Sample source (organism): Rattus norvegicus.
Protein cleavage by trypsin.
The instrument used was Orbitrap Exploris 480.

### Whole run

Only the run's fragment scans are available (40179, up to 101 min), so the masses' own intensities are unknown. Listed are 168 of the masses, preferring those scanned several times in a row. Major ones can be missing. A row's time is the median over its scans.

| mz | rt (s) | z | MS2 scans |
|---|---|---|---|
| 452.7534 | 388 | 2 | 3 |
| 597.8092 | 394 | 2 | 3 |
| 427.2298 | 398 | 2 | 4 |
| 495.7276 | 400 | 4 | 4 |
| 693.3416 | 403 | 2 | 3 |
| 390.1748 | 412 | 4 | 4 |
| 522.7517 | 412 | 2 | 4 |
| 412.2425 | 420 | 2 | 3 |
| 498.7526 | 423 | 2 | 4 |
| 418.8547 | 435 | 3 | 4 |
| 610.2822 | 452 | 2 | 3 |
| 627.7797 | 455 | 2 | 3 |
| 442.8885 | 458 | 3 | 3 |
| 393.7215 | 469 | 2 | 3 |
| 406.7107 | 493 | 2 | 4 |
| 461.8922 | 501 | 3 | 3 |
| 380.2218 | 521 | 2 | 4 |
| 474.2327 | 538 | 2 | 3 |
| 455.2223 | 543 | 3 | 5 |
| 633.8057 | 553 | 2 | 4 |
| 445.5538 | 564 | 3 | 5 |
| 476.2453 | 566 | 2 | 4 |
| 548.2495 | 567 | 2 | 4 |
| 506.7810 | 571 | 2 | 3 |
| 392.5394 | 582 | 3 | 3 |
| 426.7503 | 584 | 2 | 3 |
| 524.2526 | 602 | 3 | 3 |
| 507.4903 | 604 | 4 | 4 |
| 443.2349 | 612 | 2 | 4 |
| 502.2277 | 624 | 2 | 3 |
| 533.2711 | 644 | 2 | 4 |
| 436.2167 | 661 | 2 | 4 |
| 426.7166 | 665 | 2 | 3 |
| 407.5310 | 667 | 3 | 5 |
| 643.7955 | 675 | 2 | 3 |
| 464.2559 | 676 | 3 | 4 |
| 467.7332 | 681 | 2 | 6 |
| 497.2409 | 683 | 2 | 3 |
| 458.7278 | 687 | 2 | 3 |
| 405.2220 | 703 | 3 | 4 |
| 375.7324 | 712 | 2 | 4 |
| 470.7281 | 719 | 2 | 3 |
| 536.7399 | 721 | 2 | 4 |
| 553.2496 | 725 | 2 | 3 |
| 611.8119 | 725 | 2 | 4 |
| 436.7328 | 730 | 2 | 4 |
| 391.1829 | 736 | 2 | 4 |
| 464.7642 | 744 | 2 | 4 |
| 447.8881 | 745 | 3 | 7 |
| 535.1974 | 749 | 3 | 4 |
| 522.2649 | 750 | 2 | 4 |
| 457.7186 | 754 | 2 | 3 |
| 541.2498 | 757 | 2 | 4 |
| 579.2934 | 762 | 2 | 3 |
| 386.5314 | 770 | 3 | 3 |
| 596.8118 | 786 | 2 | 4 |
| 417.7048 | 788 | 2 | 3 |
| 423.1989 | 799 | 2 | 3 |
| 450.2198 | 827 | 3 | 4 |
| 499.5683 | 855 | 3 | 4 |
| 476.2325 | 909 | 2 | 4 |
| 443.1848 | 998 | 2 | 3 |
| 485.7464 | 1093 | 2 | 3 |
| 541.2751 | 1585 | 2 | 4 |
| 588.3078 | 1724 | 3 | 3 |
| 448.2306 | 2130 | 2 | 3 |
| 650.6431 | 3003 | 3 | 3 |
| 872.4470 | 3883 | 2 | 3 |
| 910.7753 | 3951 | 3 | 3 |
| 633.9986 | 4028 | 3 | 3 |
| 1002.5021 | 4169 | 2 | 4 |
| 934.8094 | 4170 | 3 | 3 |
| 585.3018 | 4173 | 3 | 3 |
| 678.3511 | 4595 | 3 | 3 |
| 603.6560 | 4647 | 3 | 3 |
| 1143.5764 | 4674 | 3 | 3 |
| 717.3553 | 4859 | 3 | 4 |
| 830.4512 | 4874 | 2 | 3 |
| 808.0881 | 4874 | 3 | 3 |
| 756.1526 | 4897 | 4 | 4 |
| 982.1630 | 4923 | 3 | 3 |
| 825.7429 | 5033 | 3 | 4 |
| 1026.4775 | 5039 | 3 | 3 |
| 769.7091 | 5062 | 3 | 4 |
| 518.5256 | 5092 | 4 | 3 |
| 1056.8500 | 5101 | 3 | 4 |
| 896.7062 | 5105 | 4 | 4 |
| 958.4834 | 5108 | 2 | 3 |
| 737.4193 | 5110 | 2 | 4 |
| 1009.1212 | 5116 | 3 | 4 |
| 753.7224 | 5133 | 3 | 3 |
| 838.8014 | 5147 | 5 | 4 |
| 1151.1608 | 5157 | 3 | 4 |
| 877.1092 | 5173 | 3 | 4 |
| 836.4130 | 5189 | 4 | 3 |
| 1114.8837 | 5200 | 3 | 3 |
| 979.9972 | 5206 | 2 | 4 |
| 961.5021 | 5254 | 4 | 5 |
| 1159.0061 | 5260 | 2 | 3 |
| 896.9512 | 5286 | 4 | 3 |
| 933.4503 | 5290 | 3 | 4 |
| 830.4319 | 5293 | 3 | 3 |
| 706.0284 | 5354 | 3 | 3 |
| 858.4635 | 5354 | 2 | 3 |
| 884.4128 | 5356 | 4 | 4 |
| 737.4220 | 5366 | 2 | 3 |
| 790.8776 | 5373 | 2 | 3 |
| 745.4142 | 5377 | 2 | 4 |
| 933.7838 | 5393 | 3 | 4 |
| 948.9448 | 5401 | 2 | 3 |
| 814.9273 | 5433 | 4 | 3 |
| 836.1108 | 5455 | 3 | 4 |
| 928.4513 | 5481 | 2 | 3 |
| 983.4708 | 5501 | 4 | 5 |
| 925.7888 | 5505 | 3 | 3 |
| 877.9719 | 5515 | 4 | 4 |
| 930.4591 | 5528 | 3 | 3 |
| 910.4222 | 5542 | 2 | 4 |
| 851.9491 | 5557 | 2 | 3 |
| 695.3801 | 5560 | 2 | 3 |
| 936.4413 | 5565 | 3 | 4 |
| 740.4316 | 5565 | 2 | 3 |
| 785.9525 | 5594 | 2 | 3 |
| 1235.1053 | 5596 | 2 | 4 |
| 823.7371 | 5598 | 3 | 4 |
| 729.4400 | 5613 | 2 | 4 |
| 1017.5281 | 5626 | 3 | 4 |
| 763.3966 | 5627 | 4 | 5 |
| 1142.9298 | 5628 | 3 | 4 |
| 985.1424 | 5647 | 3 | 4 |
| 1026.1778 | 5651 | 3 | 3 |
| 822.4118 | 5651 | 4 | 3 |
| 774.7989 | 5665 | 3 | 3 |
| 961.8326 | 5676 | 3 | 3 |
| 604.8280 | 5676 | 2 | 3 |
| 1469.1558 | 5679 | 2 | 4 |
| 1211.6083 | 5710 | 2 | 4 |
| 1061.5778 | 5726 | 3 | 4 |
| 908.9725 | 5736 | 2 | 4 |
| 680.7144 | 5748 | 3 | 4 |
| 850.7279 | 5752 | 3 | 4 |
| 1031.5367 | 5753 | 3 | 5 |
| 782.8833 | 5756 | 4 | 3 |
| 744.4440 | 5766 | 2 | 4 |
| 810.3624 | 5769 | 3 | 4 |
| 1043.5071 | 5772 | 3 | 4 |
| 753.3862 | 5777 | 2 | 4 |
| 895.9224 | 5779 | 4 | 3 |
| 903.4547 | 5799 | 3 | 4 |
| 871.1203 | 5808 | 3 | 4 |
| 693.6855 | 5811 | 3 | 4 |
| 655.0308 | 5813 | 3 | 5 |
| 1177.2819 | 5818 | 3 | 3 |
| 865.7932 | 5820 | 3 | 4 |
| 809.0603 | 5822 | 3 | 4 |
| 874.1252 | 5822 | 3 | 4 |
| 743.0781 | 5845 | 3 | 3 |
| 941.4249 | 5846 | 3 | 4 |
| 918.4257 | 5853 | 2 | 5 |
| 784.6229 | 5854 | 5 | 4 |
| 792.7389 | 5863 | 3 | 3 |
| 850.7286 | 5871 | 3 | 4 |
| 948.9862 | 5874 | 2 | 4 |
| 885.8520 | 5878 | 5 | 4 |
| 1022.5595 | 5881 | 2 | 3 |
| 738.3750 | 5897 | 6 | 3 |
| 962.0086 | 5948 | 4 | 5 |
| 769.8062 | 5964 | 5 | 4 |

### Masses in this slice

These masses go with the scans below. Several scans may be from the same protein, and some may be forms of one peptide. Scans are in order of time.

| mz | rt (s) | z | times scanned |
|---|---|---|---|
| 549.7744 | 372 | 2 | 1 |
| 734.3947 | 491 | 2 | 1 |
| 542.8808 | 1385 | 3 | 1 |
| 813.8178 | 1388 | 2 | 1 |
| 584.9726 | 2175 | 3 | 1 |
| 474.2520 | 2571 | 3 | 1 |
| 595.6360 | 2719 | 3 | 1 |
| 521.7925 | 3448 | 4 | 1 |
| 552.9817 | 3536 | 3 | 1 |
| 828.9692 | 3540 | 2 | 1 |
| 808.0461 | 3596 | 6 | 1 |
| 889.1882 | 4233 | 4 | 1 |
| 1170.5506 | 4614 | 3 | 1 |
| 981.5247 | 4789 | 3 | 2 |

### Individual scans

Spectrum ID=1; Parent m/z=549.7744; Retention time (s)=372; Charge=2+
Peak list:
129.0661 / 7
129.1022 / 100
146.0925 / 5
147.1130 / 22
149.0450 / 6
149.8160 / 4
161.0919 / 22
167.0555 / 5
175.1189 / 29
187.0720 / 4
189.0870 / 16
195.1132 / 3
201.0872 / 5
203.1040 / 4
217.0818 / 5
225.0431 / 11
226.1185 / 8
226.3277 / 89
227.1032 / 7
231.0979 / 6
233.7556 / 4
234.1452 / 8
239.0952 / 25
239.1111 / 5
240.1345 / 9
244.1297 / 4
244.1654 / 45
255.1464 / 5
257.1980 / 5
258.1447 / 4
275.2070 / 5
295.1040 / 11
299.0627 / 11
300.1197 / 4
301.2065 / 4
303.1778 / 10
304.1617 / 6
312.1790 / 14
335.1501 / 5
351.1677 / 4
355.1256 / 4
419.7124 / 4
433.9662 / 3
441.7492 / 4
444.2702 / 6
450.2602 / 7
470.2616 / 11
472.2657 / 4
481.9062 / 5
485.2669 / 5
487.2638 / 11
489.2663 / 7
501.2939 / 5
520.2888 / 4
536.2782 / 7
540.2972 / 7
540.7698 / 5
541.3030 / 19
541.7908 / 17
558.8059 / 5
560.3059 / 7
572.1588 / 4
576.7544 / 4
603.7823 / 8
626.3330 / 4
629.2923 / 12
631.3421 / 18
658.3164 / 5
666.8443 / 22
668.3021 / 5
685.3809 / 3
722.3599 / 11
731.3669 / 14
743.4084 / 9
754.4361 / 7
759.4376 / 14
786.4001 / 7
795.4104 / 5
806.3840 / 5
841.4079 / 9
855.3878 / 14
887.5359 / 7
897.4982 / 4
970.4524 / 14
Proposed peptides:
1. KEDQQPEPK (0.99)
Assignments: y1-H2O 129.1022; y1 147.1130; b2-H2O 240.1345; y2 244.1654; b2 258.1447; y4 470.2616; p-H2O^2+ 540.7698; b5 629.2923; y7 841.4079; b7 855.3878; y8 970.4524

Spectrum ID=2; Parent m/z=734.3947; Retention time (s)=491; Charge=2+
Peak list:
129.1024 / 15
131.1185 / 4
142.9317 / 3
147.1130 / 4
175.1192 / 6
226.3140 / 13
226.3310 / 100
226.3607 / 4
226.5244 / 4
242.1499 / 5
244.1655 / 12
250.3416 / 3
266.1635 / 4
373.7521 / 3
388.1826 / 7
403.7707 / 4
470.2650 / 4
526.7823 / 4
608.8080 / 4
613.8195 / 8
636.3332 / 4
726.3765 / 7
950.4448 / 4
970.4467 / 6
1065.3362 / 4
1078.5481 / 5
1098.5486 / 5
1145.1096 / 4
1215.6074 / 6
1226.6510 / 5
Against scan 1, the neutral mass is about 369.24 Da heavier. Shared peaks include that scan's y1, y2, y4 and y8.
Proposed peptides:
1. LQKKEDQQPEPK (0.99)
Assignments: y1-H2O 129.1024; y1 147.1130; b2 242.1499; y2 244.1655; y4 470.2650; y10^2+ 613.8195; y6 726.3765; y8 970.4467; b9-NH3 1078.5481; y9 1098.5486; y10 1226.6510

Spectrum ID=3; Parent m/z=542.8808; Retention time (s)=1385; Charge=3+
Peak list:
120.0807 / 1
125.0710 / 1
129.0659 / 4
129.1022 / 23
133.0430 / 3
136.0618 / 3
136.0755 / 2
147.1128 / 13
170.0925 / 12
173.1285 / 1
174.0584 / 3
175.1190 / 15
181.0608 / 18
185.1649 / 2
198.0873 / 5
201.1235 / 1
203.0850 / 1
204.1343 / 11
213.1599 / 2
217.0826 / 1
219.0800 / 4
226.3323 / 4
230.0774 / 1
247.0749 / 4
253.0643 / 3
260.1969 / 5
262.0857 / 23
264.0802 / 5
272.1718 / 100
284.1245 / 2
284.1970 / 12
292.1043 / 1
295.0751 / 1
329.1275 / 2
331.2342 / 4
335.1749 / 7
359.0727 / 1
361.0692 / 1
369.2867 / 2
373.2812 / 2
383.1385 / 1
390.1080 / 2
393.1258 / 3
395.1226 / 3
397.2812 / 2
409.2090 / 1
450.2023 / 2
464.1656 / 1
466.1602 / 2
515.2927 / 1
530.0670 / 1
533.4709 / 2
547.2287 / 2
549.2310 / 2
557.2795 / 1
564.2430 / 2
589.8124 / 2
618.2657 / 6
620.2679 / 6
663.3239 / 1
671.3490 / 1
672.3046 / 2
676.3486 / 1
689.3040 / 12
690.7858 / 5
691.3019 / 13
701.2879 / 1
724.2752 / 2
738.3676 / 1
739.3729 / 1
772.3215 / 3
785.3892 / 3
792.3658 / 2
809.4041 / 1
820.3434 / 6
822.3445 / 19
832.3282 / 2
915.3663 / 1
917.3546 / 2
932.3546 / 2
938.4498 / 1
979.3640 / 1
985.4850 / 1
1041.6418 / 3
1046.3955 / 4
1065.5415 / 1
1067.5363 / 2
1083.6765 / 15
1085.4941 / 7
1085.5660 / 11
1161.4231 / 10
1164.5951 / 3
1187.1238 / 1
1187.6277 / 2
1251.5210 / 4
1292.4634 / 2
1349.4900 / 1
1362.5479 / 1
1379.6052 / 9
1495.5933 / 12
Proposed peptides:
1. MDEARDNAC[Carbamidomethyl]NDMGK (0.90)
Assignments: y1-H2O 129.1022; immonium C(cam) 133.0430; y1 147.1128; y2 204.1343; a2 219.0800; b2 247.0749; y3 335.1749; y4 450.2023; y5 564.2430; y12^2+ 690.7858; y6 724.2752; b7 832.3282; y11 1251.5210; b11 1292.4634; y12-H2O 1362.5479; y13 1495.5933

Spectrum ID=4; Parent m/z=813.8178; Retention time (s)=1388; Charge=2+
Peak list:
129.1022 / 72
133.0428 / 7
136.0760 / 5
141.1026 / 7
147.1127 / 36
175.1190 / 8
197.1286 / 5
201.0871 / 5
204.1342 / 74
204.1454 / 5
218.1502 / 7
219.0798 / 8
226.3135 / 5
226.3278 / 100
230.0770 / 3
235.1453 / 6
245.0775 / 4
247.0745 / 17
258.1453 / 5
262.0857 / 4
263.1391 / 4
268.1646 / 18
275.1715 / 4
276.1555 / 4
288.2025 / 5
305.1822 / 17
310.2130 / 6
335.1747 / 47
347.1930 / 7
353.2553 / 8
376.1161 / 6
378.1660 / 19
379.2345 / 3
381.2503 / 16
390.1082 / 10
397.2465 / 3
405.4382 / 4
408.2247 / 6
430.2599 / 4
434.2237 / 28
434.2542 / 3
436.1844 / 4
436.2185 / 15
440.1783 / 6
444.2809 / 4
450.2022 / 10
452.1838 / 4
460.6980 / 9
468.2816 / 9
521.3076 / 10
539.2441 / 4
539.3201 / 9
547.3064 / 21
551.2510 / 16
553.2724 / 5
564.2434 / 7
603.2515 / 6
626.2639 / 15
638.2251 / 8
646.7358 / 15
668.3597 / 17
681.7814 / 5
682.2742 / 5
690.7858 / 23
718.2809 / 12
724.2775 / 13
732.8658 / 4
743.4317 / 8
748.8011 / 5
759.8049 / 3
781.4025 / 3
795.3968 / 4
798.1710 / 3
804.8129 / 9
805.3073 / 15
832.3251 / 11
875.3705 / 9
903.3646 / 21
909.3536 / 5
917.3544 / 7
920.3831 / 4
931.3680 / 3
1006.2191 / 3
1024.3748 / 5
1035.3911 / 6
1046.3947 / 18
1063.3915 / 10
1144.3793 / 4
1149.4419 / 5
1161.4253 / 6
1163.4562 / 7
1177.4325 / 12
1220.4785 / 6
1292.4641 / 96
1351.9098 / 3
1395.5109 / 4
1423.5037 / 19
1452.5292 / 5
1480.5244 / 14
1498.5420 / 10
Same neutral mass as scan 3, in a different charge state and at about the same time. The peaks in common include scan 3's b11, y1, y2, y3, y4, y5, y6 and y12^2+.
Proposed peptides:
1. MDEARDNAC[Carbamidomethyl]NDMGK (0.99)
Assignments: y1-H2O 129.1022; immonium C(cam) 133.0428; y1 147.1127; internal-EA 201.0871; y2 204.1342; a2 219.0798; internal-DN 230.0770; internal-DE 245.0775; b2 247.0745; y3 335.1747; b3 376.1161; internal-C[Carbamidomethyl]ND 390.1082; y4 450.2022; b8^2+ 452.1838; y5 564.2434; b5 603.2515; y11^2+ 626.2639; b11-NH3^2+ 638.2251; b11^2+ 646.7358; y12-H2O^2+ 681.7814; y12-NH3^2+ 682.2742; y12^2+ 690.7858; b6 718.2809; y6 724.2775; p-H2O^2+ 804.8129; p-NH3^2+ 805.3073; b7 832.3251; a8 875.3705; b8 903.3646; y8 909.3536; y9 1024.3748; a9 1035.3911; b9 1063.3915; a10 1149.4419; y10-NH3 1163.4562; b10 1177.4325; b11 1292.4641; a12 1395.5109; b12 1423.5037; a13 1452.5292; b13 1480.5244

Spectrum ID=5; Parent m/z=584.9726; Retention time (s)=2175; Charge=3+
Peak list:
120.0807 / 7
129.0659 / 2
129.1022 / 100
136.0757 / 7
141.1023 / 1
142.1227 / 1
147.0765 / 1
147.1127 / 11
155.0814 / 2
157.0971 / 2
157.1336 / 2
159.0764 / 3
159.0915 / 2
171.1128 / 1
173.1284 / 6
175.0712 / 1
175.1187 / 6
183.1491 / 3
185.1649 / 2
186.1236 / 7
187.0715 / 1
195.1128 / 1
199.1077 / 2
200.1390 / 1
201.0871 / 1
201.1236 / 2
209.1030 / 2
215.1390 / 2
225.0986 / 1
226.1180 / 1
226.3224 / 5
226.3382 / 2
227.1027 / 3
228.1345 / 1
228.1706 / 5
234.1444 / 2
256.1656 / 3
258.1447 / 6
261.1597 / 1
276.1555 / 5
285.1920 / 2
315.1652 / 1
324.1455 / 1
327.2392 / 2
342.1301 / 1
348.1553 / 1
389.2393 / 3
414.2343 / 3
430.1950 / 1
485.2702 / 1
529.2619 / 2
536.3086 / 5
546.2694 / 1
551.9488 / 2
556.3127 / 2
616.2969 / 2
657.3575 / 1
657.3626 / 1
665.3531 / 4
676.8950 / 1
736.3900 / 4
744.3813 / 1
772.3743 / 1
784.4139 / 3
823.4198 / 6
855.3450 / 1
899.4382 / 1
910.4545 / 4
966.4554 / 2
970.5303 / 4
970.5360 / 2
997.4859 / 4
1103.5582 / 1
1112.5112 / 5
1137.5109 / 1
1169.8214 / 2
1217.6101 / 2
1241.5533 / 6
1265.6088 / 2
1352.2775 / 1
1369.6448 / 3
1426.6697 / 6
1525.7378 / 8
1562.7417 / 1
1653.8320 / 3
Proposed peptides:
1. VKVGKEDSSSAEFLEK (0.99)
Assignments: immonium F 120.0807; y1-H2O 129.1022; y1 147.1127; b2 228.1706; y2-H2O 258.1447; y2 276.1555; internal-KVG 285.1920; internal-GKE 315.1652; b3 327.2392; internal-AEF 348.1553; y3 389.2393; internal-VGKE 414.2343; internal-GKED 430.1950; y4 536.3086; y15^3+ 551.9488; y5 665.3531; y6 736.3900; y7 823.4198; y8 910.4545; y9 997.4859; y10 1112.5112; b12 1217.6101; y11 1241.5533; y12 1369.6448; y13 1426.6697; y14 1525.7378; y15 1653.8320

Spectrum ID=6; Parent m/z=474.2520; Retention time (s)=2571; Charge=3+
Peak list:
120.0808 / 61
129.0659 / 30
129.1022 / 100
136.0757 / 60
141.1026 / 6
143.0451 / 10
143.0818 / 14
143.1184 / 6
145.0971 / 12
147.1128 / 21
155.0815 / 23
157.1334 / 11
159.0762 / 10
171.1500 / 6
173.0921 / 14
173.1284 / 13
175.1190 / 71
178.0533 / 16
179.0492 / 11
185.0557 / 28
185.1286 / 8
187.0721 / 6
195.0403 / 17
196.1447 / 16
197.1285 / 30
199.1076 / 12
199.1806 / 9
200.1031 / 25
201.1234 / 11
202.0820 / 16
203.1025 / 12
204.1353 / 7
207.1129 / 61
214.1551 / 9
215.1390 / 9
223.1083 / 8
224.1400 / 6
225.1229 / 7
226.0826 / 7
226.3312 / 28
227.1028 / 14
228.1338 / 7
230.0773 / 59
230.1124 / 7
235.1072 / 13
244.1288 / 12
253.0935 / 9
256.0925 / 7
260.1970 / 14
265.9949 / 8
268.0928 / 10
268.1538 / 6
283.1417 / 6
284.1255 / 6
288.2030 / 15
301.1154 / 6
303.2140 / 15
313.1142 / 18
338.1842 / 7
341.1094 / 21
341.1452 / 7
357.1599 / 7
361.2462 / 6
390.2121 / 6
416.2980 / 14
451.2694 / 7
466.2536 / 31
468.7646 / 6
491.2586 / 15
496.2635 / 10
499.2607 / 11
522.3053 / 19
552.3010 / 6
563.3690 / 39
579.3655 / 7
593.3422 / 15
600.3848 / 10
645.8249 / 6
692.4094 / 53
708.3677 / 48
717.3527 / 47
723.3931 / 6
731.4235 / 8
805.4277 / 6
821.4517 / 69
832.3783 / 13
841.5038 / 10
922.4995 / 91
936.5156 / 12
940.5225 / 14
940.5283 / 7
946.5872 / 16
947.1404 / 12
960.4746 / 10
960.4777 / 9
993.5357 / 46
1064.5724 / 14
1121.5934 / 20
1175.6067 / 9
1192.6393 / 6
Proposed peptides:
1. SFLLKDPETSQR (0.99)
Assignments: immonium F 120.0808; y1 175.1190; a2 207.1129; b2 235.1072; y3 390.2121; y4 491.2586; y6 717.3527; y7 832.3783; y8 960.4746
Likely interfering peptide: DNAGAATEEFIKR (3+), giving b2 230.0773; b3 301.1154; y2 303.2140; y3 416.2980; y4 563.3690; y5 692.4094; y6 821.4517; y7 922.4995; y8 993.5357; y9 1064.5724; y10 1121.5934; y11 1192.6393

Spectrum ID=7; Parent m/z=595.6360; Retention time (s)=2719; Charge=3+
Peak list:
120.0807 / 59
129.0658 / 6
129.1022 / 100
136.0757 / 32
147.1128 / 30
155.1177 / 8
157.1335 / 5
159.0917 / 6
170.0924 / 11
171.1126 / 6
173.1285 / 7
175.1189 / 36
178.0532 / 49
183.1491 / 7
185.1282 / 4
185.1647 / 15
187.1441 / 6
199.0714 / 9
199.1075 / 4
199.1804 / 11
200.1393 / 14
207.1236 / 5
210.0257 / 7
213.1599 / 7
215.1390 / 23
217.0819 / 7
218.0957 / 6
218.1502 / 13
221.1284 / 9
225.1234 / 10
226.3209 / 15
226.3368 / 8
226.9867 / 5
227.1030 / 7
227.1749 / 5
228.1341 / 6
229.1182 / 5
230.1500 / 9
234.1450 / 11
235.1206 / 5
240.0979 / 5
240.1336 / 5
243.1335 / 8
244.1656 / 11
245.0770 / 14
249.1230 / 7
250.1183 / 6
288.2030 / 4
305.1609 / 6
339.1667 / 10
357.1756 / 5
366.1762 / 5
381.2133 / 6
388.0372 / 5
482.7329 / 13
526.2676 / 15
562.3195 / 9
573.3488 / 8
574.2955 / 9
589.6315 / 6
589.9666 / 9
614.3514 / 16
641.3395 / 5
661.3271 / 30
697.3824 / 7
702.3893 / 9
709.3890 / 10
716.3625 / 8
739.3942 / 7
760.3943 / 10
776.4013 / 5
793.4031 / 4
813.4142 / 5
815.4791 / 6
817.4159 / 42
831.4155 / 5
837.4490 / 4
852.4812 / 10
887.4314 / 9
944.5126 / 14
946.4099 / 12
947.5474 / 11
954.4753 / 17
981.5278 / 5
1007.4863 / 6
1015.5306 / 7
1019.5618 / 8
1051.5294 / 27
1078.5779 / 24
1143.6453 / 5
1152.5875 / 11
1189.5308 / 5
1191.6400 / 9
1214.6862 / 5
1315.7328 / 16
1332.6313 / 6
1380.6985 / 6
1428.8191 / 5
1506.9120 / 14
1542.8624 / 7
Proposed peptides:
1. EDFTKIPHGVSGVQDR (0.99)
Assignments: immonium F 120.0807; y1 175.1189; a2 217.0819; b2 245.0770; y10^2+ 526.2676; y5 574.2955; p-H2O^3+ 589.6315; p-H2O^3+ iso1 589.9666; y6 661.3271; y13^2+ 697.3824; b6-H2O 716.3625; y7 760.3943; b7-H2O 813.4142; y8 817.4159; y9 954.4753; b9-H2O 1007.4863; y10 1051.5294

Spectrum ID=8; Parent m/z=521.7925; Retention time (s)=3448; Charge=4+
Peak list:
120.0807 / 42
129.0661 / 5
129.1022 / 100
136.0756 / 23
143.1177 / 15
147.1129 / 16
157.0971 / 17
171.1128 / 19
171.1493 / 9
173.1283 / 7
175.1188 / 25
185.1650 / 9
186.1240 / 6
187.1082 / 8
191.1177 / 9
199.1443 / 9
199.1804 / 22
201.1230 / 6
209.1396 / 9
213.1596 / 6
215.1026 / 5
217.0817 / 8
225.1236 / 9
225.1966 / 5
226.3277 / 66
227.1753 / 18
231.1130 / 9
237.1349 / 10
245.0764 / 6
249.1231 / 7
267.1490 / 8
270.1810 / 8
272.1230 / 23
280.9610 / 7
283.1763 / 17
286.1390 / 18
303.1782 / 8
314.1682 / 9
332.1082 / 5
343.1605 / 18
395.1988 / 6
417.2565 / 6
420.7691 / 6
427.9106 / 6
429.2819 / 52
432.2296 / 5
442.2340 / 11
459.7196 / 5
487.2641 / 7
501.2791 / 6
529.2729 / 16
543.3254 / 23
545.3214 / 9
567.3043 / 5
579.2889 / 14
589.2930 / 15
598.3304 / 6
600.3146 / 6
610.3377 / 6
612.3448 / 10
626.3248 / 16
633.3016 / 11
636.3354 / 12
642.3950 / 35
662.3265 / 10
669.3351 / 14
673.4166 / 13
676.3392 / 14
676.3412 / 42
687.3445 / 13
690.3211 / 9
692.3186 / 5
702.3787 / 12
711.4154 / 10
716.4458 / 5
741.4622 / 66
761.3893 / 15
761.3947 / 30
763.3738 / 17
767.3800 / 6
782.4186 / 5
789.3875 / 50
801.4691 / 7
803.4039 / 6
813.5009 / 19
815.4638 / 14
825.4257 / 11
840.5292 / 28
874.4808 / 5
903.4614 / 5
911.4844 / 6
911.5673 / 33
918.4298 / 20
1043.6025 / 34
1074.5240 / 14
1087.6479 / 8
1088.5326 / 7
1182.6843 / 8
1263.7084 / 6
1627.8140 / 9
Proposed peptides:
1. GVDRTPYLGDVAVVVNPGKK (0.99)
Assignments: a2 129.1022; immonium Y 136.0756; y1 147.1129; b2 157.0971; internal-VAV 270.1810; b3 272.1230; internal-PGK 283.1763; internal-LGD 286.1390; internal-GDVA 343.1605; b7^2+ 395.1988; y8^2+ 420.7691; y4 429.2819; a5 501.2791; b5 529.2729; y5 543.3254; a6 598.3304; b6 626.3248; y6 642.3950; y7 741.4622; a7 761.3947; b7 789.3875; y8 840.5292; y9 911.5673; b10 1074.5240; y12 1182.6843

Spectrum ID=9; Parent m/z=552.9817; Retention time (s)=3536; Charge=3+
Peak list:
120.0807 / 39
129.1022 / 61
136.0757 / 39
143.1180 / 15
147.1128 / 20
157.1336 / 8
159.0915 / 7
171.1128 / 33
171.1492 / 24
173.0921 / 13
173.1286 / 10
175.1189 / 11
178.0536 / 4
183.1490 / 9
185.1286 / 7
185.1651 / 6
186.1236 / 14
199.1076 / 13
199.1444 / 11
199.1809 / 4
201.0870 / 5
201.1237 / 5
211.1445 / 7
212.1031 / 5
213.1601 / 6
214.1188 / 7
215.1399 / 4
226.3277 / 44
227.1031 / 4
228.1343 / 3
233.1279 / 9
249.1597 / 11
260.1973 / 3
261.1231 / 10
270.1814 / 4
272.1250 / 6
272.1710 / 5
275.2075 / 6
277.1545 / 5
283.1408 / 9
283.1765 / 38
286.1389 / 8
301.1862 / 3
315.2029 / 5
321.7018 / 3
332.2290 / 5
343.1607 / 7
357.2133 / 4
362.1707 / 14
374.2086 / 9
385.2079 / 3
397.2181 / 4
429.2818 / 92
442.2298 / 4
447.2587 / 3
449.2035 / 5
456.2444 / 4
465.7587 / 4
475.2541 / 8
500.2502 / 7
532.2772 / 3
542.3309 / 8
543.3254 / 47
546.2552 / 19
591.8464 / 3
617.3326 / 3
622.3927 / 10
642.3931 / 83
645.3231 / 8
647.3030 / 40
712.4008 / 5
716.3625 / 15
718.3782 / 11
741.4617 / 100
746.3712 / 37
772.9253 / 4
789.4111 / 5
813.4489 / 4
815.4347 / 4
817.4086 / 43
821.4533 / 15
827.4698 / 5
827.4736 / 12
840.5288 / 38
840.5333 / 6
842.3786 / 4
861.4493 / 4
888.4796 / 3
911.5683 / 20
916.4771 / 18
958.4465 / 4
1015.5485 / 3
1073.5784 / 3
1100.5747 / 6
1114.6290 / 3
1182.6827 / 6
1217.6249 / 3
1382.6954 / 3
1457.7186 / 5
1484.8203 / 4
Compared with scan 8, the neutral mass is about 427.22 Da lighter. The peaks in common include scan 8's y1, y4, y5, y6, y7, y8, y9 and y12. Moved by the same mass: scan 8's b6 to 199.1076 (b2 here), b7 to 362.1707 (b3 here), b10 to 647.3030 (b6 here).
Proposed peptides:
1. TPYLGDVAVVVNPGKK (0.98)
Assignments: y1-H2O 129.1022; immonium Y 136.0757; y1 147.1128; a2 171.1128; internal-VV-CO 171.1492; internal-GK 186.1236; b2 199.1076; internal-VV 199.1444; internal-NP 212.1031; internal-VN 214.1188; internal-PY-CO 233.1279; internal-YL-CO 249.1597; internal-PY 261.1231; internal-VAV 270.1814; internal-GDV 272.1250; y2 275.2075; internal-YL 277.1545; internal-PGK 283.1765; internal-LGD 286.1389; y3-NH3 315.2029; y6^2+ 321.7018; y3 332.2290; internal-GDVA 343.1607; b3 362.1707; internal-PYL 374.2086; internal-LGDV 385.2079; internal-NPGK 397.2181; y4 429.2818; a4 447.2587; internal-YLGD 449.2035; b4 475.2541; b5 532.2772; y5 543.3254; internal-PYLGD 546.2552; y12^2+ 591.8464; y6 642.3931; internal-PYLGDV 645.3231; b6 647.3030; a7 718.3782; y7 741.4617; b7 746.3712; a8 789.4111; b8 817.4086; y8 840.5288; a9 888.4796; y9 911.5683; b9 916.4771; b10 1015.5485; y12 1182.6827

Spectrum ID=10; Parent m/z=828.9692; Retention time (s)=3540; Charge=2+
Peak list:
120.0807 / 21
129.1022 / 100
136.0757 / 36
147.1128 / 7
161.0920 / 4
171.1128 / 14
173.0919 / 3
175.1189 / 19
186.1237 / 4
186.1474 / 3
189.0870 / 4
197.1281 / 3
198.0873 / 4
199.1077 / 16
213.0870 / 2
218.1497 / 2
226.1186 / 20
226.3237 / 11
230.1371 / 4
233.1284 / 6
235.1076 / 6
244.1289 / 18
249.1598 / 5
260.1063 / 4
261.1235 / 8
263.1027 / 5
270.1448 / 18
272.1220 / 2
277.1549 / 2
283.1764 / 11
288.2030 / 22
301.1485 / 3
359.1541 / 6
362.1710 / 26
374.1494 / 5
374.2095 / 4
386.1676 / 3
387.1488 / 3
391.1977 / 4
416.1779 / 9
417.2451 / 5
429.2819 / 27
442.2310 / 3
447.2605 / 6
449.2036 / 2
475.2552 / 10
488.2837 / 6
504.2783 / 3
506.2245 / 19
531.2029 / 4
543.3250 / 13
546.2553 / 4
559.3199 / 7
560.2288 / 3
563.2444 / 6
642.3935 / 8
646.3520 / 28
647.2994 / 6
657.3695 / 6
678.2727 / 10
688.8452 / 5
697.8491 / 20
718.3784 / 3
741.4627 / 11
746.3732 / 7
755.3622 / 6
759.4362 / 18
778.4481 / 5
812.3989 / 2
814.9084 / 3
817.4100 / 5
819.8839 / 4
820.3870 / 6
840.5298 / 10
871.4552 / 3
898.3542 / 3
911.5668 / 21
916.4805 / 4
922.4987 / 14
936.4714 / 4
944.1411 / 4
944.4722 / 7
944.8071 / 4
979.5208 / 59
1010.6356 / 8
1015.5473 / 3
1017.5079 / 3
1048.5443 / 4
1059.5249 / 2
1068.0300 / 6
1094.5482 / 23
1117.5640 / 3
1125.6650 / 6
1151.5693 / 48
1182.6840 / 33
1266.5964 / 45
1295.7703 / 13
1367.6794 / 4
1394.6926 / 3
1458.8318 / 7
Same neutral mass as scan 9, in a different charge state and at about the same time. Shared peaks include that scan's y1, y4, y5, y6, y7, y8, y9 and y12.
Proposed peptides:
1. TPYLGDVAVVVNPGKK (0.99)
Assignments: y1-H2O 129.1022; immonium Y 136.0757; y1 147.1128; a2 171.1128; b2 199.1077; internal-GDV 272.1220; internal-PGK 283.1764; b3 362.1710; internal-PYL 374.2095; y4 429.2819; a4 447.2605; internal-YLGD 449.2036; b4 475.2552; y5 543.3250; internal-PYLGD 546.2553; y6 642.3935; b6 647.2994; a7 718.3784; y7 741.4627; b7 746.3732; y15^2+ 778.4481; b8 817.4100; y8 840.5298; y9 911.5668; b9 916.4805; y10 1010.6356; b10 1015.5473; y11 1125.6650; y12 1182.6840; y13 1295.7703; y14 1458.8318

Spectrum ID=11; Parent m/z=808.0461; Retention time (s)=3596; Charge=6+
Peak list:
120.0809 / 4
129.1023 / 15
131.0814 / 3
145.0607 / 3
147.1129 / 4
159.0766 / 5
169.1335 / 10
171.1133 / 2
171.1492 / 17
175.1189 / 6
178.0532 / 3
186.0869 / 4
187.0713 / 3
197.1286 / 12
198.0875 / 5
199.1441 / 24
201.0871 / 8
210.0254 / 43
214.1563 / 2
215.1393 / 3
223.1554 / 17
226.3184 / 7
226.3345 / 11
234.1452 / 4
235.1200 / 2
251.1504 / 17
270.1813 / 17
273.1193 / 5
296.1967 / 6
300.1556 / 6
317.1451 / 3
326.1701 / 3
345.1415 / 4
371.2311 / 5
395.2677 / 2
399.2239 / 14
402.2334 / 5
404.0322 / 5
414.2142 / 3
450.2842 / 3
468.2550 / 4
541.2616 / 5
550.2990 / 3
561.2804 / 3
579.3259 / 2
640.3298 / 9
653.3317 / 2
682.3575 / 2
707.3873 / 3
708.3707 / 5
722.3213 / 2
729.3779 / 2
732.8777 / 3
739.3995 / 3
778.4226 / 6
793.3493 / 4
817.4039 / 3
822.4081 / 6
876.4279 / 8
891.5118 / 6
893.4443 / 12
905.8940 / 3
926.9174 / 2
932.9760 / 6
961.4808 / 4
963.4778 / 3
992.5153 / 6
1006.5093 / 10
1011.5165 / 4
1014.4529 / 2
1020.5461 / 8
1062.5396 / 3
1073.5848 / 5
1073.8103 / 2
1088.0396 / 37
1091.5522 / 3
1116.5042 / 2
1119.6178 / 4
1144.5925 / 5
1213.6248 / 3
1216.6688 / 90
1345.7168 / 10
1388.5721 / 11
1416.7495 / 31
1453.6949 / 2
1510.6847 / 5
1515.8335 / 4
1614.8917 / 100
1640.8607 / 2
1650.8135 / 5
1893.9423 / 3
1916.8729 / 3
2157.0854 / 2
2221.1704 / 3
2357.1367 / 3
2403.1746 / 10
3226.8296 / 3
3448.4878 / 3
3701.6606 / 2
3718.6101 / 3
Proposed peptides: unassigned

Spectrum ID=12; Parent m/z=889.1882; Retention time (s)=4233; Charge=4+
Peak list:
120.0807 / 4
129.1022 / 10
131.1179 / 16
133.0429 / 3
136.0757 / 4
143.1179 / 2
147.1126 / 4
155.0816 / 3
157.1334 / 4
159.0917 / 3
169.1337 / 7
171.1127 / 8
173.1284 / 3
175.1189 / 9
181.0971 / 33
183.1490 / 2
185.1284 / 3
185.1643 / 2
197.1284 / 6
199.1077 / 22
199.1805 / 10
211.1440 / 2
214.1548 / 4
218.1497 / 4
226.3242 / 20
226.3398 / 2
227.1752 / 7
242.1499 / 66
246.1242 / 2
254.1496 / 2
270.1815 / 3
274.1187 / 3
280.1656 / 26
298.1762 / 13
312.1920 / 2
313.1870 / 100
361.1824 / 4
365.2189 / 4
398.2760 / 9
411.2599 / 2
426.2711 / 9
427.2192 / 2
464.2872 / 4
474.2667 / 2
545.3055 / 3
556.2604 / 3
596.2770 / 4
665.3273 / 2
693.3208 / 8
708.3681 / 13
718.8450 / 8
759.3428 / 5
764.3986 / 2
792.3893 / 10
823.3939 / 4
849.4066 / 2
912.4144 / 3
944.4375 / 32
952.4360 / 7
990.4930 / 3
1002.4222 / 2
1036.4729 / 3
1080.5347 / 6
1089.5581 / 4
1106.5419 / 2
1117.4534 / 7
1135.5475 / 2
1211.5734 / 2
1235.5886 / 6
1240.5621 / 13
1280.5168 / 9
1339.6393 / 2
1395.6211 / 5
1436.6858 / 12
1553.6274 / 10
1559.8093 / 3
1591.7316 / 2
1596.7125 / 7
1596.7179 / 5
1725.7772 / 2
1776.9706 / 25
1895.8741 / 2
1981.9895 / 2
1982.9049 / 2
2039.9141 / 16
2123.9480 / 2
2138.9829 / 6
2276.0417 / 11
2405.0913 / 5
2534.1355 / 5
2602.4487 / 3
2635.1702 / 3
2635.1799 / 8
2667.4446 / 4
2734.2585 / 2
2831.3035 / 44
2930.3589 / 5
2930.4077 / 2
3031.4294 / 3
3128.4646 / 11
Proposed peptides:
1. IQALPTVPVTEEHVGSGLEC[Carbamidomethyl]PVC[Carbamidomethyl]KEDYALGER (0.99)
Assignments: immonium C(cam) 133.0429; immonium Y 136.0757; internal-GL-CO 143.1179; internal-AL-CO 157.1334; internal-VP-CO 169.1337; internal-GL 171.1127; y1 175.1189; y3^2+ 181.0971; internal-LP-CO 183.1490; internal-AL 185.1284; internal-VP 197.1284; internal-PT 199.1077; internal-LP 211.1440; a2 214.1548; b2 242.1499; internal-PTV-H2O 280.1656; internal-PTV 298.1762; internal-LPT 312.1920; b3 313.1870; y3 361.1824; a4 398.2760; internal-LPTV 411.2599; b4 426.2711; internal-PVTE 427.2192; y4 474.2667; y5 545.3055; internal-PVTEE 556.2604; internal-PVTEEH 693.3208; y6 708.3681; y12^2+ 718.8450; y7 823.3939; y25^3+ 944.4375; y8 952.4360; y9 1080.5347; y10 1240.5621; y11 1339.6393; y12 1436.6858; y13 1596.7125; y16 1895.8741; y17 1982.9049; y18 2039.9141; y19 2138.9829; y20 2276.0417; y21 2405.0913; y22 2534.1355; y23 2635.1799; y24 2734.2585; y25 2831.3035; y26 2930.3589; y27 3031.4294; y28 3128.4646

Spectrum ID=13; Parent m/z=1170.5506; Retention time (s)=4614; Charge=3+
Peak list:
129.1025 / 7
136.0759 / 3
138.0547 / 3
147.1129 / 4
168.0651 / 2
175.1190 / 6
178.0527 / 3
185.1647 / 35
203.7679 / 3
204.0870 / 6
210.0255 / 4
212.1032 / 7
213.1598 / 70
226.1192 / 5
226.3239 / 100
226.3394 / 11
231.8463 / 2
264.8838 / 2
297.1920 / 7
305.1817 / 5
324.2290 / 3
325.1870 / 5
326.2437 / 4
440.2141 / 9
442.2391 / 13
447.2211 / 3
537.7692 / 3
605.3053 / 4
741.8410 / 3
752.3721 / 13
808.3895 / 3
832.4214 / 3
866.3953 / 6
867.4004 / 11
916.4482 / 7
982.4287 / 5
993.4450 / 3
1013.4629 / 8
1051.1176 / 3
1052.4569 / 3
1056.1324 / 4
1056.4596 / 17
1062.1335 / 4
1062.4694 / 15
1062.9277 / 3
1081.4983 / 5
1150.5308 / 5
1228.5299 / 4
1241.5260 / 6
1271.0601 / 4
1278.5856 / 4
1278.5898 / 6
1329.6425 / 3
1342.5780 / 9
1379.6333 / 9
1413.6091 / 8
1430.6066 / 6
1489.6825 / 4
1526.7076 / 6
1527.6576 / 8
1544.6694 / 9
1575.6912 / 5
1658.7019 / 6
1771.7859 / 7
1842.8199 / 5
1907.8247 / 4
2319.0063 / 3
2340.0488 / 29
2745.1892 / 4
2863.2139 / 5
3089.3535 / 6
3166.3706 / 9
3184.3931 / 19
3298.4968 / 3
Proposed peptides:
1. LVIPGGIDTSTHFHQTFMNATC[Carbamidomethyl]VDDFYHGTK (0.99)
Assignments: y1-H2O 129.1025; immonium Y 136.0759; y1 147.1129; a2 185.1647; internal-PGG 212.1032; b2 213.1598; y3 305.1817; internal-IPGG 325.1870; b3 326.2437; internal-PGGID 440.2141; y4 442.2391; y5 605.3053; y6 752.3721; y7 867.4004; y8 982.4287; y28^3+ 1062.1335; y9 1081.4983; y20^2+ 1228.5299; y10 1241.5260; y11 1342.5780; b25^2+ 1379.6333; y12 1413.6091; y24^2+ 1430.6066; y13 1527.6576; y14 1658.7019; y19 2319.0063; y23 2745.1892; y28-H2O 3166.3706; y28 3184.3931

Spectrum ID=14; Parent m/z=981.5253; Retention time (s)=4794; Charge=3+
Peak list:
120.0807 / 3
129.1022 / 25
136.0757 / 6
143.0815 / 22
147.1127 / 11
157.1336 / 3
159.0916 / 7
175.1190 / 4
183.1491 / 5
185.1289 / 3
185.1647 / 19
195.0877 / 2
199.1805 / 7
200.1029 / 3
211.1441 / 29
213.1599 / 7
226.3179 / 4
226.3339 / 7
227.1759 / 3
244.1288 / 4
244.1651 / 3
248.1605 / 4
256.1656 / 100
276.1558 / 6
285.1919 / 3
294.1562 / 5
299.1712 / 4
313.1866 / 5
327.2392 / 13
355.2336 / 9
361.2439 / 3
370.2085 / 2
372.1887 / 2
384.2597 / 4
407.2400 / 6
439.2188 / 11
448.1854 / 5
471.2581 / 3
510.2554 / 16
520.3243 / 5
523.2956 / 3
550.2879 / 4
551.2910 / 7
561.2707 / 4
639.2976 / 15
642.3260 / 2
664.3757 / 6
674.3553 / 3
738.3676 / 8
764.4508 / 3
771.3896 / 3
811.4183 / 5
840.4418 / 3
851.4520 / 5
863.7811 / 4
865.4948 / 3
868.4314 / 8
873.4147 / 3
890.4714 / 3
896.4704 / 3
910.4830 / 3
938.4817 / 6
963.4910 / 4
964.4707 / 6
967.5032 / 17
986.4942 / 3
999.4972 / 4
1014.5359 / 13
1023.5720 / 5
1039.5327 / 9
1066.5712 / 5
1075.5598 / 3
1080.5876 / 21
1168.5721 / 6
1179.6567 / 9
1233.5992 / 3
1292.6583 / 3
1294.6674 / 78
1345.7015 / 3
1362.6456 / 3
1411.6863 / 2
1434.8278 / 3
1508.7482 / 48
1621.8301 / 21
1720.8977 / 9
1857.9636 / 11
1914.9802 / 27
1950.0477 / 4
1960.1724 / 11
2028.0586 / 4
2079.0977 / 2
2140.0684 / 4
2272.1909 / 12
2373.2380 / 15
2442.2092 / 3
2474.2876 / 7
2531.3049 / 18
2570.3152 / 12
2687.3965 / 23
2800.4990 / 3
Proposed peptides:
1. AALVGGTTMIIGHVLPDKETSLVEAYEK (0.99)
Assignments: y1-H2O 129.1022; immonium Y 136.0757; b2 143.0815; y1 147.1127; internal-AL-CO 157.1336; internal-LP-CO 183.1491; internal-AL 185.1289; internal-LV-CO 185.1647; internal-GH 195.0877; internal-II-CO 199.1805; internal-LP 211.1441; internal-LV 213.1599; internal-II 227.1759; internal-DK 244.1288; b3 256.1656; y2 276.1558; internal-GHV 294.1562; a4 327.2392; b4 355.2336; internal-IGHV 407.2400; y3 439.2188; y4 510.2554; y5 639.2976; y6 738.3676; y14^2+ 811.4183; y7 851.4520; y25^3+ 896.4704; y8 938.4817; y18^2+ 1014.5359; y9 1039.5327; y10 1168.5721; y24^2+ 1294.6674; y12 1411.6863; y13 1508.7482; y14 1621.8301; y15 1720.8977; y16 1857.9636; y17 1914.9802; y18 2028.0586; y20 2272.1909; y21 2373.2380; y22 2474.2876; y23 2531.3049; y24-H2O 2570.3152; y25 2687.3965; y26 2800.4990

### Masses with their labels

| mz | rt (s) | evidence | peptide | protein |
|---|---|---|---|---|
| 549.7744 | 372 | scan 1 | KEDQQPEPK | Smap1 |
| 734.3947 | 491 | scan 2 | LQKKEDQQPEPK | Smap1 |
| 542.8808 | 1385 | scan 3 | MDEARDNAC[Carbamidomethyl]NDMGK | Grcc10 |
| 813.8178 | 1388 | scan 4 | MDEARDNAC[Carbamidomethyl]NDMGK | Grcc10 |
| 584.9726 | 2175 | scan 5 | VKVGKEDSSSAEFLEK | Snx1 |
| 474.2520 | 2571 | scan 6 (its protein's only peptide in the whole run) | SFLLKDPETSQR | Shmt2 (rests on one peptide) |
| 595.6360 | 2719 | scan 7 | EDFTKIPHGVSGVQDR | Dpysl5 |
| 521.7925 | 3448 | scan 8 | GVDRTPYLGDVAVVVNPGKK | Dpysl5 |
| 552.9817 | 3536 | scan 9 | TPYLGDVAVVVNPGKK | Dpysl5 |
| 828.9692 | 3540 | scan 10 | TPYLGDVAVVVNPGKK | Dpysl5 |
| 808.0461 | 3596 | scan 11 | no label | - |
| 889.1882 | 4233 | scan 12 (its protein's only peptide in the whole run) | IQALPTVPVTEEHVGSGLEC[Carbamidomethyl]PVC[Carbamidomethyl]KEDYALGER | Rnf126 (rests on one peptide) |
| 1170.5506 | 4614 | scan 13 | LVIPGGIDTSTHFHQTFMNATC[Carbamidomethyl]VDDFYHGTK | Dpysl5 |
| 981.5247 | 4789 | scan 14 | AALVGGTTMIIGHVLPDKETSLVEAYEK | Dpysl5 |

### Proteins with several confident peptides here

- Scans 1 and 2: 2 peptides of Small ArfGAP 1 (Smap1, A0ABK0L9X6). These scans cover residues 295-306 of its 569 residues.
- Scans 7, 8, 9, 10, 13 and 14: 5 peptides of Dihydropyrimidinase-related protein 5 (Dpysl5, Q9JHU0). These scans cover residues 57-115, 339-354 and 486-505 of its 564 residues.